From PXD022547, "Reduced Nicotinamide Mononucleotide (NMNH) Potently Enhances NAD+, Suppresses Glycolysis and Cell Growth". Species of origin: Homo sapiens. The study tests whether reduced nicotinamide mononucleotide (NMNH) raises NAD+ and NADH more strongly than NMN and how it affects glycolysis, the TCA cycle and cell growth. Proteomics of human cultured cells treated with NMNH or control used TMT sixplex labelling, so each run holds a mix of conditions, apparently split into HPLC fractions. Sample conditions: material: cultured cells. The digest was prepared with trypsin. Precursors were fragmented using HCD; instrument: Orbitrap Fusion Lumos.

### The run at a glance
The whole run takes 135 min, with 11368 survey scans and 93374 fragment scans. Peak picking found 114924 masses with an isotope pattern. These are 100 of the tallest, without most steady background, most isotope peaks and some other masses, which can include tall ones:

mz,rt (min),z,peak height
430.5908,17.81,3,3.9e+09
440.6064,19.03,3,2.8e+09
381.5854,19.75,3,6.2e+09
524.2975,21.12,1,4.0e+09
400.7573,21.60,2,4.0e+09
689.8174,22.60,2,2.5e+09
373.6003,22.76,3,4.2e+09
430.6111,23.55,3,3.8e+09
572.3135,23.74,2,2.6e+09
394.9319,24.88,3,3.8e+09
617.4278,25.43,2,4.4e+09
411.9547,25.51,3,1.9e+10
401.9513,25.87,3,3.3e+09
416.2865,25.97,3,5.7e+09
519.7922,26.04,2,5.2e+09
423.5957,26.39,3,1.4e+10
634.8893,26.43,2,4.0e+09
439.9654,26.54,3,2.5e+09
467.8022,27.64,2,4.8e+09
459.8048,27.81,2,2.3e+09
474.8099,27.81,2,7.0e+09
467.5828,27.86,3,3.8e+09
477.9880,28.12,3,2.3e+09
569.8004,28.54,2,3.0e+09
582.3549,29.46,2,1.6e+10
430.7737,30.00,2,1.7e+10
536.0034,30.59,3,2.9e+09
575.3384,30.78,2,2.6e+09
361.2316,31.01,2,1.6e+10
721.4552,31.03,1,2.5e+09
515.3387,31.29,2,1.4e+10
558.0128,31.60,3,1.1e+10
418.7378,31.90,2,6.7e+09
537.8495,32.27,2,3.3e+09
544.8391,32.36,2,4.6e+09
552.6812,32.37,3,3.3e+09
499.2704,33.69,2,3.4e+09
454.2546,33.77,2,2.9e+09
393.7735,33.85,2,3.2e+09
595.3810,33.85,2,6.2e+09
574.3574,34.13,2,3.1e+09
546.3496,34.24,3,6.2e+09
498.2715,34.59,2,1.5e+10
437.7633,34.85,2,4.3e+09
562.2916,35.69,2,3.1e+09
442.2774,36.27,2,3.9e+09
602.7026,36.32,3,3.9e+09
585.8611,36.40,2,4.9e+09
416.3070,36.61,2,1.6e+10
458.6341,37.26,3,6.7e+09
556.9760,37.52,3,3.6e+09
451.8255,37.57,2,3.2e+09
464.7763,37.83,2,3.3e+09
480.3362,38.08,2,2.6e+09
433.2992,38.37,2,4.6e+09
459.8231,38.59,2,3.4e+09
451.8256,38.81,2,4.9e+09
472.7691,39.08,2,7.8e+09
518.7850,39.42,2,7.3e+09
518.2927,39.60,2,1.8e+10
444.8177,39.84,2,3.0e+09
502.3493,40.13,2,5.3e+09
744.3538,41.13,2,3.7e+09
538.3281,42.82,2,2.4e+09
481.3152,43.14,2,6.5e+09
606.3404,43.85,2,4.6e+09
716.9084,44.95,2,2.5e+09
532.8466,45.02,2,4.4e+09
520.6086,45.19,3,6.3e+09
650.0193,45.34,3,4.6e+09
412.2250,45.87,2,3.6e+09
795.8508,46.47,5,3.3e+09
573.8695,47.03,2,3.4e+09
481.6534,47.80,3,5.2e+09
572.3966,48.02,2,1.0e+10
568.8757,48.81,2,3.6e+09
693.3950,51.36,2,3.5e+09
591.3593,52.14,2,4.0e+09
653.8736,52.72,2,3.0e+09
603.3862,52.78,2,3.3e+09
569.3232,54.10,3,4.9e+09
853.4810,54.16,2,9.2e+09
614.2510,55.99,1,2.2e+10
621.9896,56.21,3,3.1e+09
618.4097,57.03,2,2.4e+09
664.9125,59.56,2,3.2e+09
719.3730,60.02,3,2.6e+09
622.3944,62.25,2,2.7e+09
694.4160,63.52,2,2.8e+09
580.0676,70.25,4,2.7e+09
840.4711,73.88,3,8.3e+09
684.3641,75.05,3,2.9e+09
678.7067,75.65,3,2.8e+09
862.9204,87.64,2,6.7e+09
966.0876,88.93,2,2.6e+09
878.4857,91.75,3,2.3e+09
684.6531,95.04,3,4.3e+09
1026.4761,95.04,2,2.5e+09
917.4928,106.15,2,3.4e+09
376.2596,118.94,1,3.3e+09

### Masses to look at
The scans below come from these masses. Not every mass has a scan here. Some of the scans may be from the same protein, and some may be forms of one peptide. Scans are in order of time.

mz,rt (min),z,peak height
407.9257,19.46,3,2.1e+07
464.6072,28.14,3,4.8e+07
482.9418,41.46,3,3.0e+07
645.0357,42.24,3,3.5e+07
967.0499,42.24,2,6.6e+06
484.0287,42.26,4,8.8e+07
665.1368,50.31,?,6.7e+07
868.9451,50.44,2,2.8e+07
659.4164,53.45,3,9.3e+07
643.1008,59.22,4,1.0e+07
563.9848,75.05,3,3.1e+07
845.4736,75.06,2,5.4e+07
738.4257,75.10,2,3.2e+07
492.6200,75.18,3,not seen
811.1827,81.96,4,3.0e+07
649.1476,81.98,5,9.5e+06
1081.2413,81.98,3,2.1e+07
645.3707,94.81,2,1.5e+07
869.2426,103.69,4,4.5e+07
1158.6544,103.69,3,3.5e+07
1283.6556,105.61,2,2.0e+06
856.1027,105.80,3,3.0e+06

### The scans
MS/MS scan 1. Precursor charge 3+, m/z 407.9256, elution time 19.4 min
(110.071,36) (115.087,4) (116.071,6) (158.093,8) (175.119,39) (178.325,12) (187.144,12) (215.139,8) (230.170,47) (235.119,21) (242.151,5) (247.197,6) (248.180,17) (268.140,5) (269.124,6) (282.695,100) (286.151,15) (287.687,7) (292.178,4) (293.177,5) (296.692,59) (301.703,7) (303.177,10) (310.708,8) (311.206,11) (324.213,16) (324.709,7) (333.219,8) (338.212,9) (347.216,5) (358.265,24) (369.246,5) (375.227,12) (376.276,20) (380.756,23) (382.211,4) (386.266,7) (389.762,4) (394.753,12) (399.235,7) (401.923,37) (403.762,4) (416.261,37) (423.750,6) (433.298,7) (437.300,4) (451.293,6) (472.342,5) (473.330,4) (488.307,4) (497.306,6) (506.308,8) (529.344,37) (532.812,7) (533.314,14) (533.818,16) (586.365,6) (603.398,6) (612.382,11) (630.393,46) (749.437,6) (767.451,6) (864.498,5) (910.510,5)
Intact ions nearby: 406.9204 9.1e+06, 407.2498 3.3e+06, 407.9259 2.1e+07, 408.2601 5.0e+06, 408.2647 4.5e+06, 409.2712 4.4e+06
Peak identities:
| m/z | ion |
|---|---|
| 175.119 | y1 +R |
| 303.177 | y2 +Q |
| 416.261 | y3 +L |
| 529.344 | y4 +L |
| 630.393 | y5 +T |
| 767.451 | y6 +H |
| 864.498 | y7 +P |
| 358.265 | b1 +[+229.1629]-K |
| 296.692 | b3^2 +PH |
| 347.216 | b4^2 +T |
| 403.762 | b5^2 +L |
| 158.093 | y1-17 |
| 286.151 | y2-17 |
| 399.235 | y3-17 |
| 612.382 | y5-18 |
| 749.437 | y6-18 |
| 375.227 | y6-18^2 |
| 423.750 | y7-18^2 |
| 287.687 | b3-18^2 |
| 338.212 | b4-18^2 |
| 394.753 | b5-18^2 |
| 451.293 | b6-18^2 |
| 401.923 | parent-18^3 |
| 187.144 | int. TL-28 |
| 215.139 | int. TL |
| 235.119 | int. PH |
| 242.151 | int. LQ |
| 110.071 | immonium H |
| 230.170 | intact tag |
Peptide: [+229.1629]-KPHTLLQR (confidence 60%) or K[+229.1629]PHTLLQR (confidence 35%)
Protein: GMP synthase [glutamine-hydrolyzing] (GMPS, P49915)

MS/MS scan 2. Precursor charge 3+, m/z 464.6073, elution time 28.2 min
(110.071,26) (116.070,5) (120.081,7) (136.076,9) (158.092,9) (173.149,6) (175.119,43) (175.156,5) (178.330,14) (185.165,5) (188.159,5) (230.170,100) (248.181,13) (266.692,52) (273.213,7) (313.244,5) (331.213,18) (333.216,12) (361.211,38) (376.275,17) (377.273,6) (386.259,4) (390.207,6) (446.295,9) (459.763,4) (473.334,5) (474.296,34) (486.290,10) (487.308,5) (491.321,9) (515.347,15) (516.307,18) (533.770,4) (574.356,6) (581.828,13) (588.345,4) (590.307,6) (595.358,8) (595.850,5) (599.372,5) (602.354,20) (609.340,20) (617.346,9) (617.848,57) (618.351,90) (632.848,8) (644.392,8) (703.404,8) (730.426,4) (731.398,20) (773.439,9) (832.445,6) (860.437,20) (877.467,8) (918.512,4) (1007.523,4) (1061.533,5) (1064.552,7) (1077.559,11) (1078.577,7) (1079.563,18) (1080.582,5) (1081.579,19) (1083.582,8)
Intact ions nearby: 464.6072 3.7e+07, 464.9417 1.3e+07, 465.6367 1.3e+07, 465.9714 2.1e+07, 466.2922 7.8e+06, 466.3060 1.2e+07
Peak identities:
| m/z | ion |
|---|---|
| 175.119 | y1 +R |
| 266.692 | y2^2 +K[+229.1629] |
| 331.213 | y3^2 +E |
| 918.512 | y5 +QE |
| 459.763 | y5^2 |
| 516.307 | y6^2 +L |
| 361.211 | b1 +[+229.1629]-M |
| 474.296 | b2 +L |
| 602.354 | b3 +Q |
| 731.398 | b4 +E |
| 860.437 | b5 +E |
| 158.092 | y1-17 |
| 515.347 | y2-17 |
| 644.392 | y3-17 |
| 773.439 | y4-17 |
| 333.216 | a1 |
| 446.295 | a2 |
| 574.356 | a3 |
| 703.404 | a4 |
| 832.445 | a5 |
| 230.170 | intact tag |
Peptide: [+229.1629]-MLQEEK[+229.1629]R (confidence 99%)
Protein: Mitochondrial potassium channel (CCDC51, Q96ER9)

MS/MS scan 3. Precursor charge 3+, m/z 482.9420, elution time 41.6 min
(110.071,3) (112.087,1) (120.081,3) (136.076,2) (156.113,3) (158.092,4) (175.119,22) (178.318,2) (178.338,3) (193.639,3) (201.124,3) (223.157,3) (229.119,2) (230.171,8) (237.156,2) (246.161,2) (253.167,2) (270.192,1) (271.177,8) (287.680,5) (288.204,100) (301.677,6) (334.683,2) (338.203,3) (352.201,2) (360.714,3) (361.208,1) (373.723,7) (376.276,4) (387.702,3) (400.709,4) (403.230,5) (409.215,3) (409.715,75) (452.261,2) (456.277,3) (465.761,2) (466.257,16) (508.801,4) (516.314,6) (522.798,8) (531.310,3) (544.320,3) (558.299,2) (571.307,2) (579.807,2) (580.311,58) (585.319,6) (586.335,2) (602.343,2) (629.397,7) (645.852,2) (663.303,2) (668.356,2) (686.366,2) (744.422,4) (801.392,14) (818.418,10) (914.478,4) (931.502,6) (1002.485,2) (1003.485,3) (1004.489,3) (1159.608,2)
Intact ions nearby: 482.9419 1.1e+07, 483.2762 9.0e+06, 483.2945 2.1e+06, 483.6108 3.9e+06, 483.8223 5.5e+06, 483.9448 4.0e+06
Peak identities:
| m/z | ion |
|---|---|
| 175.119 | y1 +R |
| 288.204 | y2 +I |
| 403.230 | y3 +D |
| 516.314 | y4 +L |
| 629.397 | y5 +L |
| 744.422 | y6 +D |
| 193.639 | b1^2 +[+229.1629]-R |
| 237.156 | b2^2 +S |
| 602.343 | b3 +E |
| 301.677 | b3^2 |
| 352.201 | b4^2 +T |
| 818.418 | b5 +D |
| 409.715 | b5^2 |
| 931.502 | b6 +L |
| 466.257 | b6^2 |
| 522.798 | b7^2 +L |
| 1159.608 | b8 +D |
| 580.311 | b8^2 |
| 158.092 | y1-17 |
| 270.192 | y2-18 |
| 271.177 | y2-17 |
| 456.277 | b2-17 |
| 585.319 | b3-17 |
| 686.366 | b4-17 |
| 801.392 | b5-17 |
| 400.709 | b5-18^2 |
| 914.478 | b6-17 |
| 571.307 | b8-18^2 |
| 201.124 | int. DL-28 |
| 229.119 | int. DL |
| 112.087 | immonium R-17 |
| 230.171 | intact tag |
Peptide: [+229.1629]-RSETDLLDIR (confidence 99%)
Protein: Annexin A11 (ANXA11, P50995)

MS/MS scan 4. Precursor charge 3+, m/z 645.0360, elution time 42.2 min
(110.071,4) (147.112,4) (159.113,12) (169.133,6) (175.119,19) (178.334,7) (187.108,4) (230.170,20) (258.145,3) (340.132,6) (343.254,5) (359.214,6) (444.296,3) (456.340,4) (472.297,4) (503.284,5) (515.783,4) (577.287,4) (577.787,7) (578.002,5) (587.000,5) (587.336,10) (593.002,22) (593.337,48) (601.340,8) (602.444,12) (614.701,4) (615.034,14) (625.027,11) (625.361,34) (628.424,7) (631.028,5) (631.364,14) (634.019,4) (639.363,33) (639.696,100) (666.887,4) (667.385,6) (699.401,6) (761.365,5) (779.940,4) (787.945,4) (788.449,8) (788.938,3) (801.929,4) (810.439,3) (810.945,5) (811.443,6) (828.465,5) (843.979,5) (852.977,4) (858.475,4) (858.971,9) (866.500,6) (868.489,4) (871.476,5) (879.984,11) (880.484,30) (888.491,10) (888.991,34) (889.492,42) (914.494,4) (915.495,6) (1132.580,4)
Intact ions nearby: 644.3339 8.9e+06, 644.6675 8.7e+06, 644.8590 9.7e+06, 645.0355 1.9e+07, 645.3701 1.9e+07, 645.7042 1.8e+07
Peak identities:
| m/z | ion |
|---|---|
| 175.119 | y1 +R |
| 666.887 | y8^2 |
| 787.945 | y10^2 +LE |
| 359.214 | b1 +[+229.1629]-E |
| 472.297 | b2 +L |
| 601.340 | b3 +E |
| 761.365 | b4 +C[+57.0215] |
| 515.783 | b6^2 +IR |
| 879.984 | b10^2 |
| 871.476 | b10-17^2 |
| 444.296 | a2 |
| 639.363 | parent-17^3 |
| 230.170 | intact tag |
| 667.385 | y8^2+i |
Peptide: [+229.1629]-ELEC[+57.0215]IREIK[+229.1629]ER (confidence 99%)
Protein: GMP synthase [glutamine-hydrolyzing] (GMPS, P49915)

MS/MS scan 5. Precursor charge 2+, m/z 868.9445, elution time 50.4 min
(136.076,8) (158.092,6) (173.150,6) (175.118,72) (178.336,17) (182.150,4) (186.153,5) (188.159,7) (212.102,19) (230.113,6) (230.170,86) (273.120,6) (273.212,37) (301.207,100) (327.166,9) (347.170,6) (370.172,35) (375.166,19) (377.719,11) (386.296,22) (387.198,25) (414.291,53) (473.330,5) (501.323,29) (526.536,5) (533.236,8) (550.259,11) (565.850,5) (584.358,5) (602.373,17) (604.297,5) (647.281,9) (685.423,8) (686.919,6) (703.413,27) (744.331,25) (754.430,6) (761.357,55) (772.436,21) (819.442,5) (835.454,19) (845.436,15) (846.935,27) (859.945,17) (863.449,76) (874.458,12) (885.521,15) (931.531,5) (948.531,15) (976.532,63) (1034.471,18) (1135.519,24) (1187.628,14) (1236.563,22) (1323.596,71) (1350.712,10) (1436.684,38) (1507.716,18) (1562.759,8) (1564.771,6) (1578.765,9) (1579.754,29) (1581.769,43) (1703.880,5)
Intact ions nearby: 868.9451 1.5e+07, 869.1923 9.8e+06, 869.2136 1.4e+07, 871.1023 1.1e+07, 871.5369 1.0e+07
Peak identities:
| m/z | ion |
|---|---|
| 175.118 | y1 +R |
| 387.198 | y3 +PD |
| 550.259 | y4 +Y |
| 761.357 | y6 +PN |
| 1034.471 | y8 +C[+57.0215]I |
| 1135.519 | y9 +T |
| 1236.563 | y10 +T |
| 1323.596 | y11 +S |
| 1436.684 | y12 +I |
| 301.207 | b1 +[+229.1629]-A |
| 414.291 | b2 +I |
| 501.323 | b3 +S |
| 602.373 | b4 +T |
| 703.413 | b5 +T |
| 863.449 | b6 +C[+57.0215] |
| 976.532 | b7 +I |
| 1187.628 | b9 +PN |
| 1562.759 | b12 +YPD |
| 158.092 | y1-17 |
| 273.120 | y2-17 |
| 370.172 | y3-17 |
| 533.236 | y4-17 |
| 647.281 | y5-17 |
| 744.331 | y6-17 |
| 584.358 | b4-18 |
| 845.436 | b6-18 |
| 273.212 | a1 |
| 386.296 | a2 |
| 473.330 | a3 |
| 835.454 | a6 |
| 859.945 | parent-18^2 |
| 212.102 | int. PN |
| 375.166 | int. TC[+57.0215]I |
| 136.076 | immonium Y |
| 230.170 | intact tag |
Peptide: [+229.1629]-AISTTC[+57.0215]IPNYPDR (confidence 99%)
Protein: Phosducin-like protein 3 (PDCL3, Q9H2J4)

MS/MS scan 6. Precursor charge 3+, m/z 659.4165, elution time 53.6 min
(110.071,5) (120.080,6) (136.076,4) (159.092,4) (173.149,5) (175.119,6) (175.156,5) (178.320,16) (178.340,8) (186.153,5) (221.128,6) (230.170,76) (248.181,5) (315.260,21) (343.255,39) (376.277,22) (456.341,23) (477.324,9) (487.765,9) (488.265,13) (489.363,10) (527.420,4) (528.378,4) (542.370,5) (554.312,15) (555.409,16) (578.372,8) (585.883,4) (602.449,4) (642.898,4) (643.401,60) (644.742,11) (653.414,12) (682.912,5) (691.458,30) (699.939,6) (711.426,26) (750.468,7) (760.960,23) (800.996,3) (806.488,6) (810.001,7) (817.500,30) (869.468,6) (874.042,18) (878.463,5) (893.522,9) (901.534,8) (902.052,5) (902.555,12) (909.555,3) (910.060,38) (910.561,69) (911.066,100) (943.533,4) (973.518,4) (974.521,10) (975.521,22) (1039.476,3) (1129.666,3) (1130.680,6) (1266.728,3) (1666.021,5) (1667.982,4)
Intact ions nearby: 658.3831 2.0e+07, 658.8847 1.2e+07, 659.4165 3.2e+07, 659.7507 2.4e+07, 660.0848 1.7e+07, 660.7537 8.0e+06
Peak identities:
| m/z | ion |
|---|---|
| 376.277 | y1 +K[+229.1629] |
| 477.324 | y2 +T |
| 578.372 | y3 +T |
| 691.458 | y4 +L |
| 806.488 | y5 +D |
| 893.522 | y6 +S |
| 682.912 | y8^2 +NK[+229.1629] |
| 711.426 | y9^2 +G |
| 760.960 | y10^2 +V |
| 817.500 | y11^2 +L |
| 343.255 | b1 +[+229.1629]-L |
| 456.341 | b2 +L |
| 555.409 | b3 +V |
| 542.370 | b6^2 +GNK[+229.1629] |
| 585.883 | b7^2 +S |
| 643.401 | b8^2 +D |
| 699.939 | b9^2 +L |
| 750.468 | b10^2 +T |
| 800.996 | b11^2 +T |
| 315.260 | a1 |
| 653.414 | parent-18^3 |
| 230.170 | intact tag |
Peptide: [+229.1629]-LLVGNK[+229.1629]SDLTTK[+229.1629] (confidence 99%)
Protein: Ras-related protein Rab-1B (RAB1B, Q9H0U4) (or a close relative)

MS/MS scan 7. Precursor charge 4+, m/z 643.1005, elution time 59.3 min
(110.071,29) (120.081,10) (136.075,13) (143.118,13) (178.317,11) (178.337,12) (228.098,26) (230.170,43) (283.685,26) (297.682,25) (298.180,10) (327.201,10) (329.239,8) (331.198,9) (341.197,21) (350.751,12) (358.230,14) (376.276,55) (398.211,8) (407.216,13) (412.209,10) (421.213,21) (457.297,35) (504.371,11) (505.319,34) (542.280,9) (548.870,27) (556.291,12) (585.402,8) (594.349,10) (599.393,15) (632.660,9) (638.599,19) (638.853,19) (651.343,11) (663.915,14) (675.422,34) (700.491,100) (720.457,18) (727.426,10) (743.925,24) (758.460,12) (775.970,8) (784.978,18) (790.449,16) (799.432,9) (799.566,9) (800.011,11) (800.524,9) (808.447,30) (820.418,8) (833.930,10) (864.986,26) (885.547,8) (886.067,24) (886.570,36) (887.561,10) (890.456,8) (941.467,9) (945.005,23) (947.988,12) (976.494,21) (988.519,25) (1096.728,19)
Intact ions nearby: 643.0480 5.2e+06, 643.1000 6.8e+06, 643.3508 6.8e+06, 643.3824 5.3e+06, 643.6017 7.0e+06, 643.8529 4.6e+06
Peak identities:
| m/z | ion |
|---|---|
| 376.276 | y1 +K[+229.1629] |
| 505.319 | y2 +E |
| 675.422 | y4 +GL |
| 790.449 | y5 +D |
| 743.925 | y11^2 |
| 808.447 | y12^2 +E |
| 864.986 | y13^2 +L |
| 945.005 | y14^2 +C[+57.0215] |
| 988.519 | y15^2 +S |
| 358.230 | b1 +[+229.1629]-Q |
| 457.297 | b2 +V |
| 594.349 | b3 +H |
| 297.682 | b3^2 |
| 341.197 | b4^2 +S |
| 421.213 | b5^2 +C[+57.0215] |
| 542.280 | b7^2 +LE |
| 833.930 | b12^2 |
| 556.291 | b12^3 |
| 947.988 | b14^2 +LD |
| 976.494 | b15^2 +G |
| 799.432 | y12-18^2 |
| 412.209 | b5-18^2 |
| 638.599 | parent-18^4 |
| 110.071 | immonium H |
| 230.170 | intact tag |
| 638.853 | parent-18^4+i |
Peptide: [+229.1629]-QVHSC[+57.0215]LEGLREQLDGLEK[+229.1629] (confidence 99%)
Protein: Mitochondrial potassium channel (CCDC51, Q96ER9)

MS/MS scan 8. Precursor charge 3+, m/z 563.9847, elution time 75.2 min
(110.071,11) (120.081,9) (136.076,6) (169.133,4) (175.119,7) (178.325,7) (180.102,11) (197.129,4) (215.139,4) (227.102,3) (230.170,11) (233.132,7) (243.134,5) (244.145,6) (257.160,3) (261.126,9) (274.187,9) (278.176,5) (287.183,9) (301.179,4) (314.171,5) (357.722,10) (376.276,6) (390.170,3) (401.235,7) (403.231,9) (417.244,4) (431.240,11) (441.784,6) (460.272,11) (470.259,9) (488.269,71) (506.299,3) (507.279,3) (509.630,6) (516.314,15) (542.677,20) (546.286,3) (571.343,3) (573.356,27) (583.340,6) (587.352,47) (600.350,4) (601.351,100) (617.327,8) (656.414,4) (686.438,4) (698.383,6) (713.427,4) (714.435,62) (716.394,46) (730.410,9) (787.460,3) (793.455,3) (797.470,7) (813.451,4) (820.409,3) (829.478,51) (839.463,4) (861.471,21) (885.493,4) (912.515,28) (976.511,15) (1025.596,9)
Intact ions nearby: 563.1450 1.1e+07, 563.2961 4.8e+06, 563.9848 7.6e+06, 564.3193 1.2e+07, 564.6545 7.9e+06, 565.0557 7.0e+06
Peak identities:
| m/z | ion |
|---|---|
| 274.187 | y2 +RV |
| 403.231 | y3 +E |
| 516.314 | y4 +L |
| 587.352 | y5 +A |
| 716.394 | y6 +E |
| 829.478 | y7 +L |
| 976.511 | y8 +M[+15.9949] |
| 401.235 | b2 +[+229.1629]-GN |
| 488.269 | b3 +S |
| 601.351 | b4 +I |
| 714.435 | b5 +I |
| 861.471 | b6 +M[+15.9949] |
| 257.160 | y2-17 |
| 698.383 | y6-18 |
| 912.515 | y8-64 |
| 1025.596 | y9-64 |
| 470.259 | b3-18 |
| 583.340 | b4-18 |
| 797.470 | b6-64 |
| 460.272 | a3 |
| 573.356 | a4 |
| 686.438 | a5 |
| 215.139 | int. LE-28 |
| 233.132 | int. IM[+15.9949]-28 |
| 243.134 | int. LE |
| 261.126 | int. IM[+15.9949] |
| 314.171 | int. LEA |
| 390.170 | int. M[+15.9949]LE |
| 230.170 | intact tag |
Peptide: [+229.1629]-GNSIIM[+15.9949]LEALERV (confidence 99%)
Protein: Putative small nuclear ribonucleoprotein G-like protein 15 (SNRPGP15, A8MWD9) (or a close relative)

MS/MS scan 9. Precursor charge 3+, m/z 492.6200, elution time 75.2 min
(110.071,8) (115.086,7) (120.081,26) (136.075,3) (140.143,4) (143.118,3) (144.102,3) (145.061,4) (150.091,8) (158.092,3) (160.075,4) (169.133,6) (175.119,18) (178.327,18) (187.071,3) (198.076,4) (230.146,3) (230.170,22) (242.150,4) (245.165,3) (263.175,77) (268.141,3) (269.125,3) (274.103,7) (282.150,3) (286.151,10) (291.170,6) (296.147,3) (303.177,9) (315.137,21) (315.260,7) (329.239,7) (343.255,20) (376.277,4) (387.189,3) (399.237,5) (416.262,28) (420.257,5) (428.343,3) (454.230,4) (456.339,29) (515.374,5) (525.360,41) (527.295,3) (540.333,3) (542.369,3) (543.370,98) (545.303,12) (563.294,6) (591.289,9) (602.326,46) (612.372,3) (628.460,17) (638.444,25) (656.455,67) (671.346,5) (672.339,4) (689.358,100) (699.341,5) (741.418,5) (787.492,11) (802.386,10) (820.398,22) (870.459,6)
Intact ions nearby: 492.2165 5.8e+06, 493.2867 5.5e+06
Peak identities:
| m/z | ion |
|---|---|
| 175.119 | y1 +R |
| 303.177 | y2 +Q |
| 416.262 | y3 +L |
| 545.303 | y4 +E |
| 602.326 | y5 +G |
| 689.358 | y6 +S |
| 820.398 | y7 +M |
| 343.255 | b1 +[+229.1629]-L |
| 456.339 | b2 +I |
| 543.370 | b3 +S |
| 656.455 | b4 +L |
| 787.492 | b5 +M |
| 158.092 | y1-17 |
| 286.151 | y2-17 |
| 399.237 | y3-17 |
| 527.295 | y4-18 |
| 671.346 | y6-18 |
| 802.386 | y7-18 |
| 525.360 | b3-18 |
| 638.444 | b4-18 |
| 315.260 | a1 |
| 428.343 | a2 |
| 515.374 | a3 |
| 628.460 | a4 |
| 145.061 | int. SG |
| 187.071 | int. GE |
| 242.150 | int. LQ |
| 274.103 | int. SGE |
| 387.189 | int. SGEL |
| 230.170 | intact tag |
Peptide: [+229.1629]-LISLMSGELQR (confidence 99%)
Protein: C2 domain-containing protein 5 (C2CD5, Q86YS7)

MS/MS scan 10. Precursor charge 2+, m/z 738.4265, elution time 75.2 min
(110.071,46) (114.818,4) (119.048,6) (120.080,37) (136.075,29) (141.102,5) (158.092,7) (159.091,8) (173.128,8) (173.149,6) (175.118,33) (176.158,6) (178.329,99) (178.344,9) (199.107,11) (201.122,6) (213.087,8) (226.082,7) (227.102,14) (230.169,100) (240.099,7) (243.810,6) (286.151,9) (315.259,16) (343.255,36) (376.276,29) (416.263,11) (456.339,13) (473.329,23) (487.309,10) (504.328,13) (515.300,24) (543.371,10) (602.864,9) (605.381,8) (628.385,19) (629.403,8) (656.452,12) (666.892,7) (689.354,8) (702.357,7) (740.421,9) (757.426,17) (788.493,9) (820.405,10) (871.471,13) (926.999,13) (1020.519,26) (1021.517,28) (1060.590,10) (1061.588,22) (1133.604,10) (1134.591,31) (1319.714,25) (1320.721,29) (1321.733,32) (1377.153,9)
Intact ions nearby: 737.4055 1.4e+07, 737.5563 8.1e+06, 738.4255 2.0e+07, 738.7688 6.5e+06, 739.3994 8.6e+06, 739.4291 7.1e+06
Same neutral mass as scan 9, at another charge and at about the same time. The peaks in common include that scan's b1, b2, b3, b4, y1, y3, y6 and y7.
Peak identities:
| m/z | ion |
|---|---|
| 175.118 | y1 +R |
| 416.263 | y3 +LQ |
| 689.354 | y6 +SGE |
| 820.405 | y7 +M |
| 1020.519 | y9 +SL |
| 1133.604 | y10 +I |
| 343.255 | b1 +[+229.1629]-L |
| 456.339 | b2 +I |
| 543.371 | b3 +S |
| 656.452 | b4 +L |
| 1060.590 | b8 |
| 158.092 | y1-17 |
| 286.151 | y2-17 |
| 315.259 | a1 |
| 230.169 | intact tag |
| 1021.517 | y9+i |
Peptide: [+229.1629]-LISLMSGELQR (confidence 99%)
Protein: C2 domain-containing protein 5 (C2CD5, Q86YS7)
Probable co-eluting peptide: [+229.1629]-DGLLENQTPEFFQDVC[+57.0215]K[+229.1629]PK[+229.1629] (4+, m/z 738.90): y1 376.276, y2 473.329, b3 515.300, b4 628.385, b5 757.426, b6 871.471

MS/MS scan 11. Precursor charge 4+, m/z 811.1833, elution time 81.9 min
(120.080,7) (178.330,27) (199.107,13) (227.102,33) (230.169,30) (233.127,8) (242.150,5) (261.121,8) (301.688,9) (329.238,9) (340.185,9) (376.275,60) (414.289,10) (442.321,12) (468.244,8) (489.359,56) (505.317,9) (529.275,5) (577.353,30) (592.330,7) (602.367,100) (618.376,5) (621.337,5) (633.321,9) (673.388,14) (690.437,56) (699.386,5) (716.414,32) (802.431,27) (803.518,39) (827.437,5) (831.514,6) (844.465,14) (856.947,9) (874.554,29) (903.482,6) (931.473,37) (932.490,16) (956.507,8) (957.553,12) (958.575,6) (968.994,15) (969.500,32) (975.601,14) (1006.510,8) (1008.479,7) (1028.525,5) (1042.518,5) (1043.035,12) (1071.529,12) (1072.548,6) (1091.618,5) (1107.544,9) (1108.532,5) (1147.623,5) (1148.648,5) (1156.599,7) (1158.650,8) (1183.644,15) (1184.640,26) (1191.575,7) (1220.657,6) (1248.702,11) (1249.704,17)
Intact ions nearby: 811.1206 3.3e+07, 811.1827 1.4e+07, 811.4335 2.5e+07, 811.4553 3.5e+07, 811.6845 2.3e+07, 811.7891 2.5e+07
Peak identities:
| m/z | ion |
|---|---|
| 376.275 | y1 +K[+229.1629] |
| 489.359 | y2 +L |
| 831.514 | y5 +N[+0.9840]NI |
| 1158.650 | y8 +PET |
| 329.238 | b1 +[+229.1629]-V |
| 442.321 | b2 +I |
| 673.388 | b4 +C[+57.0215]A |
| 802.431 | b5 +E |
| 931.473 | b6 +E |
| 1028.525 | b7 +P |
| 1191.575 | b8 +Y |
| 968.994 | b12^2 |
| 903.482 | a6 |
| 633.321 | int. C[+57.0215]K[+229.1629]D |
| 120.080 | immonium F |
| 230.169 | intact tag |
| 969.500 | b12^2+i |
Peptide: [+229.1629]-VIC[+57.0215]AEEPYIC[+57.0215]K[+229.1629]DFPETN[+0.9840]NILK[+229.1629] (confidence 50%) or [+229.1629]-VIC[+57.0215]AEEPYIC[+57.0215]K[+229.1629]DFPETNN[+0.9840]ILK[+229.1629] (confidence 45%)
Protein: GMP synthase [glutamine-hydrolyzing] (GMPS, P49915)

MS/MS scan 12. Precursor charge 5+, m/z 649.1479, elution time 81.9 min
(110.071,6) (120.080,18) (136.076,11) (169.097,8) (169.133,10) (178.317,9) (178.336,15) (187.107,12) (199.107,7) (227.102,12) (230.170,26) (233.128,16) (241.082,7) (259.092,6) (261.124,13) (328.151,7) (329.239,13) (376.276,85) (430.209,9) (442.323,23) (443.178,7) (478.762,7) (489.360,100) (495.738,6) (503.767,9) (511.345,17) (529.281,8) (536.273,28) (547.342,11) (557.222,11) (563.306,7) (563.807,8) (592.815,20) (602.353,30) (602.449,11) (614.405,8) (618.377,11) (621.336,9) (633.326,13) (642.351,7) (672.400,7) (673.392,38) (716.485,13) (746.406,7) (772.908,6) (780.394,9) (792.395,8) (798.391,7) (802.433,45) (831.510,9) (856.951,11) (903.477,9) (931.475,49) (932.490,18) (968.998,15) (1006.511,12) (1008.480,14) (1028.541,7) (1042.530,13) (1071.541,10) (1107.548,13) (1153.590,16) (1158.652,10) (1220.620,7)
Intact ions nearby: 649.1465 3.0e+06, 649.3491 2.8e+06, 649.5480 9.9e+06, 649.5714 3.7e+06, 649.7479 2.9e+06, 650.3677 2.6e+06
Peak identities:
| m/z | ion |
|---|---|
| 376.276 | y1 +K[+229.1629] |
| 489.360 | y2 +L |
| 602.449 | y3 +I |
| 716.485 | y4 +N |
| 831.510 | y5 +N[+0.9840] |
| 1158.652 | y8 +PET |
| 329.239 | b1 +[+229.1629]-V |
| 442.323 | b2 +I |
| 602.353 | b3 +C[+57.0215] |
| 673.392 | b4 +A |
| 802.433 | b5 +E |
| 931.475 | b6 +E |
| 968.998 | b12^2 |
| 1042.530 | b13^2 +F |
| 903.477 | a6 |
| 199.107 | int. EP-28 |
| 227.102 | int. EP |
| 233.128 | int. PY-28 |
| 241.082 | int. EE-18 |
| 259.092 | int. EE |
| 261.124 | int. PY |
| 328.151 | int. PET |
| 443.178 | int. PETN[+0.9840] |
| 557.222 | int. PETN[+0.9840]N |
| 633.326 | int. C[+57.0215]K[+229.1629]D |
| 746.406 | int. IC[+57.0215]K[+229.1629]D |
| 780.394 | int. C[+57.0215]K[+229.1629]DF |
| 120.080 | immonium F |
| 136.076 | immonium Y |
| 230.170 | intact tag |
Peptide: [+229.1629]-VIC[+57.0215]AEEPYIC[+57.0215]K[+229.1629]DFPETN[+0.9840]NILK[+229.1629] (confidence 95%)
Protein: GMP synthase [glutamine-hydrolyzing] (GMPS, P49915)

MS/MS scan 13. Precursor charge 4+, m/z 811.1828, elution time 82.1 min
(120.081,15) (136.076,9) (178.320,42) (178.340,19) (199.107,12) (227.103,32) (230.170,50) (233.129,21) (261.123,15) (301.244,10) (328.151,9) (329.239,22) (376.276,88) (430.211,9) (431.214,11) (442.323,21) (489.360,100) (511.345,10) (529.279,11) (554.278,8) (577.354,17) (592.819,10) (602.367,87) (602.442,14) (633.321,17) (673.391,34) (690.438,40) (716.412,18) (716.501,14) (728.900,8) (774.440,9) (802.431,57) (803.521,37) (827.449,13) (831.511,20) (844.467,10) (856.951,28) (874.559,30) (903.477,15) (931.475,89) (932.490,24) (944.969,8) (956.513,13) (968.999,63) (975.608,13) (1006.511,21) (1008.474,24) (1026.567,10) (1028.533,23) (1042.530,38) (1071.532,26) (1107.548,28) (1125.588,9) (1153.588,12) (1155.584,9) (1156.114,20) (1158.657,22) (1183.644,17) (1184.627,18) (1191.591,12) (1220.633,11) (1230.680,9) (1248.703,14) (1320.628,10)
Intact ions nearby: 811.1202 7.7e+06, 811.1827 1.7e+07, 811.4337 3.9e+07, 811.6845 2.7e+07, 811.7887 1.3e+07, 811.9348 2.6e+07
Same neutral mass as scan 12, at another charge and at about the same time. A modification may sit on another residue here, which would move the fragments between the two sites. Shared peaks include that scan's b6, b12^2, b13^2, y1, y2, y3, y5 and y8.
Peak identities:
| m/z | ion |
|---|---|
| 376.276 | y1 +K[+229.1629] |
| 489.360 | y2 +L |
| 602.442 | y3 +I |
| 831.511 | y5 +NN[+0.9840] |
| 1158.657 | y8 +PET |
| 1156.114 | y15^2 |
| 1220.633 | y16^2 +E |
| 329.239 | b1 +[+229.1629]-V |
| 442.323 | b2 +I |
| 673.391 | b4 +C[+57.0215]A |
| 802.431 | b5 +E |
| 931.475 | b6 +E |
| 1028.533 | b7 +P |
| 1191.591 | b8 +Y |
| 968.999 | b12^2 |
| 1042.530 | b13^2 +F |
| 1155.584 | b15^2 +PE |
| 1320.628 | b18^2 +TNN[+0.9840] |
| 301.244 | a1 |
| 774.440 | a5 |
| 903.477 | a6 |
| 199.107 | int. EP-28 |
| 227.103 | int. EP |
| 233.129 | int. PY-28 |
| 261.123 | int. PY |
| 328.151 | int. PET |
| 633.321 | int. C[+57.0215]K[+229.1629]D |
| 120.081 | immonium F |
| 136.076 | immonium Y |
| 230.170 | intact tag |
Peptide: [+229.1629]-VIC[+57.0215]AEEPYIC[+57.0215]K[+229.1629]DFPETNN[+0.9840]ILK[+229.1629] (confidence 65%) or [+229.1629]-VIC[+57.0215]AEEPYIC[+57.0215]K[+229.1629]DFPETN[+0.9840]NILK[+229.1629] (confidence 30%)
Protein: GMP synthase [glutamine-hydrolyzing] (GMPS, P49915)

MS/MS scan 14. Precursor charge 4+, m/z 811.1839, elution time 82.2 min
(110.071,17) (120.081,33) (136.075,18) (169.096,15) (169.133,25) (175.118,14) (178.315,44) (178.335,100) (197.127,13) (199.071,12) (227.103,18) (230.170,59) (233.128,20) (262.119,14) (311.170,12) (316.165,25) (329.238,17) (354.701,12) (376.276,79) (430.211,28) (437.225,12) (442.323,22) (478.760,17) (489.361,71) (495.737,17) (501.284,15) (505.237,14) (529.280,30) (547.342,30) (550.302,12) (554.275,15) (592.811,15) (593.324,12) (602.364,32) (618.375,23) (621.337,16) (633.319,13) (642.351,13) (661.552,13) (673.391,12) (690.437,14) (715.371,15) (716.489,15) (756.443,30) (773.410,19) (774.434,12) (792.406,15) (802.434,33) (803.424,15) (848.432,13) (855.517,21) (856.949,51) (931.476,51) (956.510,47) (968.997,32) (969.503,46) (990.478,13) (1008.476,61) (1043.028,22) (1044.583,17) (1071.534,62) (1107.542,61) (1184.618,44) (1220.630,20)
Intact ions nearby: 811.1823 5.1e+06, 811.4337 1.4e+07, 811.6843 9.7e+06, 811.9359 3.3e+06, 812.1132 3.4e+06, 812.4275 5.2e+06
Same neutral mass as scan 12, at another charge and at about the same time. Recurring here: scan 12's b2, b4, b5, b6, b12^2, y1, y2 and y4.
Peak identities:
| m/z | ion |
|---|---|
| 376.276 | y1 +K[+229.1629] |
| 489.361 | y2 +L |
| 716.489 | y4 +NI |
| 329.238 | b1 +[+229.1629]-V |
| 442.323 | b2 +I |
| 673.391 | b4 +C[+57.0215]A |
| 802.434 | b5 +E |
| 931.476 | b6 +E |
| 968.997 | b12^2 |
| 1044.583 | y7-17 |
| 774.434 | a5 |
| 633.319 | int. C[+57.0215]K[+229.1629]D |
| 120.081 | immonium F |
| 136.075 | immonium Y |
| 230.170 | intact tag |
| 969.503 | b12^2+i |
Peptide: [+229.1629]-VIC[+57.0215]AEEPYIC[+57.0215]K[+229.1629]DFPETN[+0.9840]NILK[+229.1629] (confidence 70%) or [+229.1629]-VIC[+57.0215]AEEPYIC[+57.0215]K[+229.1629]DFPETNNILK[+229.1629] as its M+1 isotope (confidence 15%) or something unlisted (confidence 15%)
Protein: GMP synthase [glutamine-hydrolyzing] (GMPS, P49915)

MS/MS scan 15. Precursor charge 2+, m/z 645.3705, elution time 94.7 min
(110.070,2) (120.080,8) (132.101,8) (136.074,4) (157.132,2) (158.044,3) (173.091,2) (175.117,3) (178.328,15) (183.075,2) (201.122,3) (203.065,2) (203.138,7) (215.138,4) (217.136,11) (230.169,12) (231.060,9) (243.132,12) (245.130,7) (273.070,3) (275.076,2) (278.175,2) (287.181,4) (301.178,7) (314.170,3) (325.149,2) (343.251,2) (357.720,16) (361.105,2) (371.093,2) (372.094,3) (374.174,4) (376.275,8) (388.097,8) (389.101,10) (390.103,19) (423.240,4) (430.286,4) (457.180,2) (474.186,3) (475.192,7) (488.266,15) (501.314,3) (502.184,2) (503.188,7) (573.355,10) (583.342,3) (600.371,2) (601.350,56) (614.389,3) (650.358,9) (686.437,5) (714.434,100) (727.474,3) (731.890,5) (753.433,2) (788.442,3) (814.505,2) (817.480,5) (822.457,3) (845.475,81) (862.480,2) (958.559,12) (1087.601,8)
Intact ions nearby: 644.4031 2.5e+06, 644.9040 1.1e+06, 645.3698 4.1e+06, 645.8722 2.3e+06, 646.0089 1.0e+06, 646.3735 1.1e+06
Compared with scan 8, the neutral mass is about 400.21 Da lighter. Shared peaks include that scan's b3, b4 and b5.
Peak identities:
| m/z | ion |
|---|---|
| 132.101 | y1 +L |
| 203.138 | y2 +A |
| 488.266 | b3 +[+229.1629]-GNS |
| 601.350 | b4 +I |
| 714.434 | b5 +I |
| 845.475 | b6 +M |
| 958.559 | b7 +L |
| 1087.601 | b8 +E |
| 314.170 | y3-18 |
| 583.342 | b4-18 |
| 573.355 | a4 |
| 686.437 | a5 |
| 817.480 | a6 |
| 201.122 | int. SI |
| 215.138 | int. LE-28 |
| 217.136 | int. IM-28 |
| 243.132 | int. LE |
| 245.130 | int. IM |
| 374.174 | int. MLE |
| 230.169 | intact tag |
Peptide: [+229.1629]-GNSIIMLEAL (confidence 99%)
Protein: Putative small nuclear ribonucleoprotein G-like protein 15 (SNRPGP15, A8MWD9) (or a close relative)

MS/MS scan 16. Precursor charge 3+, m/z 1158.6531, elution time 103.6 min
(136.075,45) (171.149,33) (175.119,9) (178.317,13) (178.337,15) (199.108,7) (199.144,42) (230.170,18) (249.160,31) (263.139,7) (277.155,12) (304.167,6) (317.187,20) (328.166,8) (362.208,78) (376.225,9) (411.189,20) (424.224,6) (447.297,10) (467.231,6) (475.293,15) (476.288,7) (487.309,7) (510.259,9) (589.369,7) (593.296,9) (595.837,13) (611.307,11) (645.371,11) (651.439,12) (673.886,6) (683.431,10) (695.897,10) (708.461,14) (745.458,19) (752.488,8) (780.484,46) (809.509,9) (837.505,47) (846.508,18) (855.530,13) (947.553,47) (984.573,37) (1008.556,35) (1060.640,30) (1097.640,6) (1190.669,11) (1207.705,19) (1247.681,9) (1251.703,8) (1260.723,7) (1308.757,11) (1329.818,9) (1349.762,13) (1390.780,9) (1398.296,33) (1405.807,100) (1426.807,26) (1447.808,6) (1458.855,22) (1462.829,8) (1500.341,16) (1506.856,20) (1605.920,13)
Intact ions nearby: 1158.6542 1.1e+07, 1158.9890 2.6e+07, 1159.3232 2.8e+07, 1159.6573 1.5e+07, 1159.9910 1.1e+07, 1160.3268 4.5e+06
Peak identities:
| m/z | ion |
|---|---|
| 175.119 | y1 +R |
| 476.288 | y4 +STL |
| 589.369 | y5 +L |
| 745.458 | y7 +GV |
| 846.508 | y8 +T |
| 947.553 | y9 +T |
| 1060.640 | y10 +L |
| 1207.705 | y11 +F |
| 1308.757 | y12 +T |
| 1405.807 | y13 +P |
| 1506.856 | y14 +T |
| 1605.920 | y15 +V |
| 1008.556 | y19^2 |
| 1251.703 | y21^2 +K[+229.1629]E |
| 1349.762 | y23^2 +PV |
| 1398.296 | y24^2 +P |
| 1426.807 | y25^2 +G |
| 1500.341 | y26^2 +F |
| 199.144 | b2 +VV |
| 362.208 | b3 +Y |
| 475.293 | b4 +I |
| 1329.818 | b10 |
| 1458.855 | b11 +E |
| 1190.669 | y11-17 |
| 171.149 | a2 |
| 447.297 | a4 |
| 199.108 | int. PT |
| 249.160 | int. YI-28 |
| 263.139 | int. VY |
| 277.155 | int. YI |
| 376.225 | int. VYI |
| 411.189 | int. PPTD |
| 424.224 | int. YIF |
| 487.309 | int. K[+229.1629]E |
| 510.259 | int. PPTDV |
| 611.307 | int. PPTDVT |
| 651.439 | int. PPVK[+229.1629] |
| 683.431 | int. PVK[+229.1629]E |
| 780.484 | int. PPVK[+229.1629]E |
| 136.075 | immonium Y |
| 230.170 | intact tag |
Peptide: VVYIFGPPVK[+229.1629]EPPTDVTPTFLTTGVLSTLR (confidence 99%)
Protein: GMP synthase [glutamine-hydrolyzing] (GMPS, P49915)

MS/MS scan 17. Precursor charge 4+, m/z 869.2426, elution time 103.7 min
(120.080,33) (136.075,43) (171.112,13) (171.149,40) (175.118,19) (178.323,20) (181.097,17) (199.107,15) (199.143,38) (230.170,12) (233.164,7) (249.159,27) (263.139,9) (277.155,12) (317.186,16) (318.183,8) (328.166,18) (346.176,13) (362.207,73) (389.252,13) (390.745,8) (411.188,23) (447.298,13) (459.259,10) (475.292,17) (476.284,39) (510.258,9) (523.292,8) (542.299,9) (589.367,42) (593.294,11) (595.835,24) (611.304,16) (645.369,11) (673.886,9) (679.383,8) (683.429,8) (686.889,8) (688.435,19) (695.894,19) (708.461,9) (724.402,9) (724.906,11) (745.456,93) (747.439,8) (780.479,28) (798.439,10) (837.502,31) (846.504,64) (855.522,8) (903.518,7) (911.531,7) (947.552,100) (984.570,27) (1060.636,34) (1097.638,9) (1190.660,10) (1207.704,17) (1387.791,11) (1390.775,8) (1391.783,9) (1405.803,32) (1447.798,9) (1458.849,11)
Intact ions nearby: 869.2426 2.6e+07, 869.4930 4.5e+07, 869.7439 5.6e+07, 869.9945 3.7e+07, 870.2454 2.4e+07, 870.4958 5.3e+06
The same neutral mass as scan 16, in a different charge state and at about the same time. Recurring here: that scan's y4, y5, y7, y8, y9, y10, y11 and y13.
Peak identities:
| m/z | ion |
|---|---|
| 175.118 | y1 +R |
| 389.252 | y3 +TL |
| 476.284 | y4 +S |
| 589.367 | y5 +L |
| 688.435 | y6 +V |
| 745.456 | y7 +G |
| 846.504 | y8 +T |
| 947.552 | y9 +T |
| 1060.636 | y10 +L |
| 1207.704 | y11 +F |
| 1405.803 | y13 +PT |
| 199.143 | b2 +VV |
| 362.207 | b3 +Y |
| 475.292 | b4 +I |
| 679.383 | b6 +FG |
| 1458.849 | b11 |
| 459.259 | y4-17 |
| 1387.791 | y13-18 |
| 171.149 | a2 |
| 447.298 | a4 |
| 171.112 | int. PT-28 |
| 181.097 | int. PT-18 |
| 199.107 | int. PT |
| 249.159 | int. YI-28 |
| 263.139 | int. VY |
| 277.155 | int. YI |
| 318.183 | int. IFG |
| 328.166 | int. PTF-18 |
| 346.176 | int. PTF |
| 411.188 | int. PPTD |
| 510.258 | int. PPTDV |
| 523.292 | int. VYIF |
| 611.304 | int. PPTDVT |
| 683.429 | int. PVK[+229.1629]E |
| 780.479 | int. PPVK[+229.1629]E |
| 120.080 | immonium F |
| 136.075 | immonium Y |
| 230.170 | intact tag |
Peptide: VVYIFGPPVK[+229.1629]EPPTDVTPTFLTTGVLSTLR (confidence 99%)
Protein: GMP synthase [glutamine-hydrolyzing] (GMPS, P49915)

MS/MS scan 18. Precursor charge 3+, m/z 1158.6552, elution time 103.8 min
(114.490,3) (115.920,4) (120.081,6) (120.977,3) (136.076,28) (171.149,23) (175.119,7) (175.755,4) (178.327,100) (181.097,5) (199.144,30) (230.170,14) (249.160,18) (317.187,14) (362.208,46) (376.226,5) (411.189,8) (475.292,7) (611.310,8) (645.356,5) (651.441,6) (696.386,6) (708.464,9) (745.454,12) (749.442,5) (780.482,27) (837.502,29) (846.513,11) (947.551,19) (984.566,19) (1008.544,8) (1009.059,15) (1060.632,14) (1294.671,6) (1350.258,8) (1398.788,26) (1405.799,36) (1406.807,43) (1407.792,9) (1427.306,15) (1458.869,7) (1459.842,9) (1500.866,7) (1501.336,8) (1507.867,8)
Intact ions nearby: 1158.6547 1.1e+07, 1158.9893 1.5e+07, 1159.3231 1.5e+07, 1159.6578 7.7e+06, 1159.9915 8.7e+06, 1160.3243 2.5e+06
Same neutral mass as scan 17, at another charge and at about the same time. Shared peaks include that scan's b4, b11, y1, y7, y8, y9, y10 and y13.
Peak identities:
| m/z | ion |
|---|---|
| 175.119 | y1 +R |
| 745.454 | y7 |
| 846.513 | y8 +T |
| 947.551 | y9 +T |
| 1060.632 | y10 +L |
| 1405.799 | y13 +PTF |
| 1008.544 | y19^2 |
| 199.144 | b2 +VV |
| 362.208 | b3 +Y |
| 475.292 | b4 +I |
| 1458.869 | b11 |
| 984.566 | b16^2 |
| 171.149 | a2 |
| 376.226 | int. VYI |
| 411.189 | int. PPTD |
| 651.441 | int. PPVK[+229.1629] |
| 780.482 | int. PPVK[+229.1629]E |
| 120.081 | immonium F |
| 136.076 | immonium Y |
| 230.170 | intact tag |
| 1406.807 | y13+i |
Peptide: VVYIFGPPVK[+229.1629]EPPTDVTPTFLTTGVLSTLR (confidence 90%)
Protein: GMP synthase [glutamine-hydrolyzing] (GMPS, P49915)

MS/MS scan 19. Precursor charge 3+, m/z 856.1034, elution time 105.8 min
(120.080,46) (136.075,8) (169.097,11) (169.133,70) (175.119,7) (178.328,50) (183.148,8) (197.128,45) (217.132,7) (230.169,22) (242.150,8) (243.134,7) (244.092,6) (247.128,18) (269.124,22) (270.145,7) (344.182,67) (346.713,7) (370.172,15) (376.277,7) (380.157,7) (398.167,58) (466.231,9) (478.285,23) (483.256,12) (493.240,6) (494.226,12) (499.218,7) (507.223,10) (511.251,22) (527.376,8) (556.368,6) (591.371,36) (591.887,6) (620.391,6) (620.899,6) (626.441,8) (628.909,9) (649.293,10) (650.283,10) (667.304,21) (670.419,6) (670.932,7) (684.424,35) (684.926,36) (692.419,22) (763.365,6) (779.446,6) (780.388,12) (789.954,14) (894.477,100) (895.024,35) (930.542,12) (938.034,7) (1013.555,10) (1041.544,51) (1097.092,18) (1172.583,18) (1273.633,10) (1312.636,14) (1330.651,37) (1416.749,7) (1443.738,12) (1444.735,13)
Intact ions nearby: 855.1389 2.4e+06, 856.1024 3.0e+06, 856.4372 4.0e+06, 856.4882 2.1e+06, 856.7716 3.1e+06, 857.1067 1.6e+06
Peak identities:
| m/z | ion |
|---|---|
| 247.128 | y2 +VE |
| 344.182 | y3 +P |
| 478.285 | b2 +[+229.1629]-TF |
| 591.371 | b3 +I |
| 692.419 | b4 +T |
| 779.446 | b5 +S |
| 894.477 | b6 +D |
| 1041.544 | b7 +F |
| 1172.583 | b8 +M |
| 1273.633 | b9 +T |
| 1330.651 | b10 +G |
| 1443.738 | b11 +I |
| 1312.636 | b10-18 |
| 1013.555 | a7 |
| 269.124 | int. PGN |
| 270.145 | int. PAT |
| 370.172 | int. TPGN |
| 398.167 | int. PGNE |
| 511.251 | int. PGNEI |
| 120.080 | immonium F |
| 230.169 | intact tag |
| 1444.735 | b11+i |
Peptide: [+229.1629]-TFITSDFMTGIPATPGNEIPVE (confidence 99%)
Protein: GMP synthase [glutamine-hydrolyzing] (GMPS, P49915)

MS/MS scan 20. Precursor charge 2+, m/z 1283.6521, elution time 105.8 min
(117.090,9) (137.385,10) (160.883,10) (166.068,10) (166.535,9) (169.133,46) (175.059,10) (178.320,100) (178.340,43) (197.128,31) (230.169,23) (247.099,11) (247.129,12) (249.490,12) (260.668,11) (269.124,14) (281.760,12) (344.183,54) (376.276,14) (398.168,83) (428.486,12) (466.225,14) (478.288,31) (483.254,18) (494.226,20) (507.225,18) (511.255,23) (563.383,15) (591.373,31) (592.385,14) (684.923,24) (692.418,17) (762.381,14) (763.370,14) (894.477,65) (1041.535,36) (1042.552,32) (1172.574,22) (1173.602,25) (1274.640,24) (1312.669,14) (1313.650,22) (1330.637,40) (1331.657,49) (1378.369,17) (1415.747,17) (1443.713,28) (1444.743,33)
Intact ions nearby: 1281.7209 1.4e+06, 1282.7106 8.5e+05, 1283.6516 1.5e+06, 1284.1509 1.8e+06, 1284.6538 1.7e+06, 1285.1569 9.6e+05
Same neutral mass as scan 19, at another charge and at about the same time. The peaks in common include scan 19's b4, b6, b7, b8, b10, b11, y2 and y3.
Peak identities:
| m/z | ion |
|---|---|
| 247.129 | y2 +VE |
| 344.183 | y3 +P |
| 478.288 | b2 +[+229.1629]-TF |
| 591.373 | b3 +I |
| 692.418 | b4 +T |
| 894.477 | b6 +SD |
| 1041.535 | b7 +F |
| 1172.574 | b8 +M |
| 1330.637 | b10 +TG |
| 1443.713 | b11 +I |
| 1312.669 | b10-18 |
| 563.383 | a3 |
| 1415.747 | a11 |
| 1274.640 | parent-18^2 |
| 269.124 | int. PGN |
| 398.168 | int. PGNE |
| 511.255 | int. PGNEI |
| 230.169 | intact tag |
Peptide: [+229.1629]-TFITSDFMTGIPATPGNEIPVE (confidence 90%)
Protein: GMP synthase [glutamine-hydrolyzing] (GMPS, P49915)

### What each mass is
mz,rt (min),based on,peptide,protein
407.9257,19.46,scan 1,[+229.1629]-KPHTLLQR (site uncertain),GMPS
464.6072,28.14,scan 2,[+229.1629]-MLQEEK[+229.1629]R,CCDC51
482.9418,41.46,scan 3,[+229.1629]-RSETDLLDIR,ANXA11
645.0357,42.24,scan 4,[+229.1629]-ELEC[+57.0215]IREIK[+229.1629]ER,GMPS
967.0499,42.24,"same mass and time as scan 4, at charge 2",[+229.1629]-ELEC[+57.0215]IREIK[+229.1629]ER,GMPS
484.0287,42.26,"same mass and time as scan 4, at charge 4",[+229.1629]-ELEC[+57.0215]IREIK[+229.1629]ER,GMPS
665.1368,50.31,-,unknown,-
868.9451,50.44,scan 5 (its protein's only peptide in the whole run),[+229.1629]-AISTTC[+57.0215]IPNYPDR,PDCL3 (rests on one peptide)
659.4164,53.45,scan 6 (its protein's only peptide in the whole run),[+229.1629]-LLVGNK[+229.1629]SDLTTK[+229.1629],RAB1B (or a close relative) (rests on one peptide)
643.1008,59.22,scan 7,[+229.1629]-QVHSC[+57.0215]LEGLREQLDGLEK[+229.1629],CCDC51
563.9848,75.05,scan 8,[+229.1629]-GNSIIM[+15.9949]LEALERV,SNRPGP15 (or a close relative)
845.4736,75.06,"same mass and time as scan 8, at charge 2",[+229.1629]-GNSIIM[+15.9949]LEALERV,SNRPGP15 (or a close relative)
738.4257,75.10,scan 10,[+229.1629]-LISLMSGELQR,C2CD5
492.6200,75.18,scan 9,[+229.1629]-LISLMSGELQR,C2CD5
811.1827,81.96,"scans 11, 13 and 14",[+229.1629]-VIC[+57.0215]AEEPYIC[+57.0215]K[+229.1629]DFPETN[+0.9840]NILK[+229.1629] (uncertain),GMPS
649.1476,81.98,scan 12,[+229.1629]-VIC[+57.0215]AEEPYIC[+57.0215]K[+229.1629]DFPETN[+0.9840]NILK[+229.1629],GMPS
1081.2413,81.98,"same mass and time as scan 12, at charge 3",[+229.1629]-VIC[+57.0215]AEEPYIC[+57.0215]K[+229.1629]DFPETN[+0.9840]NILK[+229.1629],GMPS
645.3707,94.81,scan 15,[+229.1629]-GNSIIMLEAL,SNRPGP15 (or a close relative)
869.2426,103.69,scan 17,VVYIFGPPVK[+229.1629]EPPTDVTPTFLTTGVLSTLR,GMPS
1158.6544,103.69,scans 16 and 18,VVYIFGPPVK[+229.1629]EPPTDVTPTFLTTGVLSTLR,GMPS
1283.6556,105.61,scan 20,[+229.1629]-TFITSDFMTGIPATPGNEIPVE,GMPS
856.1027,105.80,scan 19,[+229.1629]-TFITSDFMTGIPATPGNEIPVE,GMPS

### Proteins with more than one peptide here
- Scans 1, 4, 11, 12, 13, 14, 16, 17, 18, 19 and 20: 5 peptides of GMP synthase [glutamine-hydrolyzing] (GMPS, P49915). These scans cover residues 223-233, 447-467, 478-485, 560-589 and 639-660 of its 693 residues.
- Scans 2 and 7: 2 peptides of Mitochondrial potassium channel (CCDC51, Q96ER9). These scans cover residues 157-163 and 312-329 of its 411 residues.
- Scans 8 and 15: 2 peptides of Putative small nuclear ribonucleoprotein G-like protein 15 (SNRPGP15, A8MWD9). These scans cover residues 64-76 of its 76 residues. Each could also come from a close relative.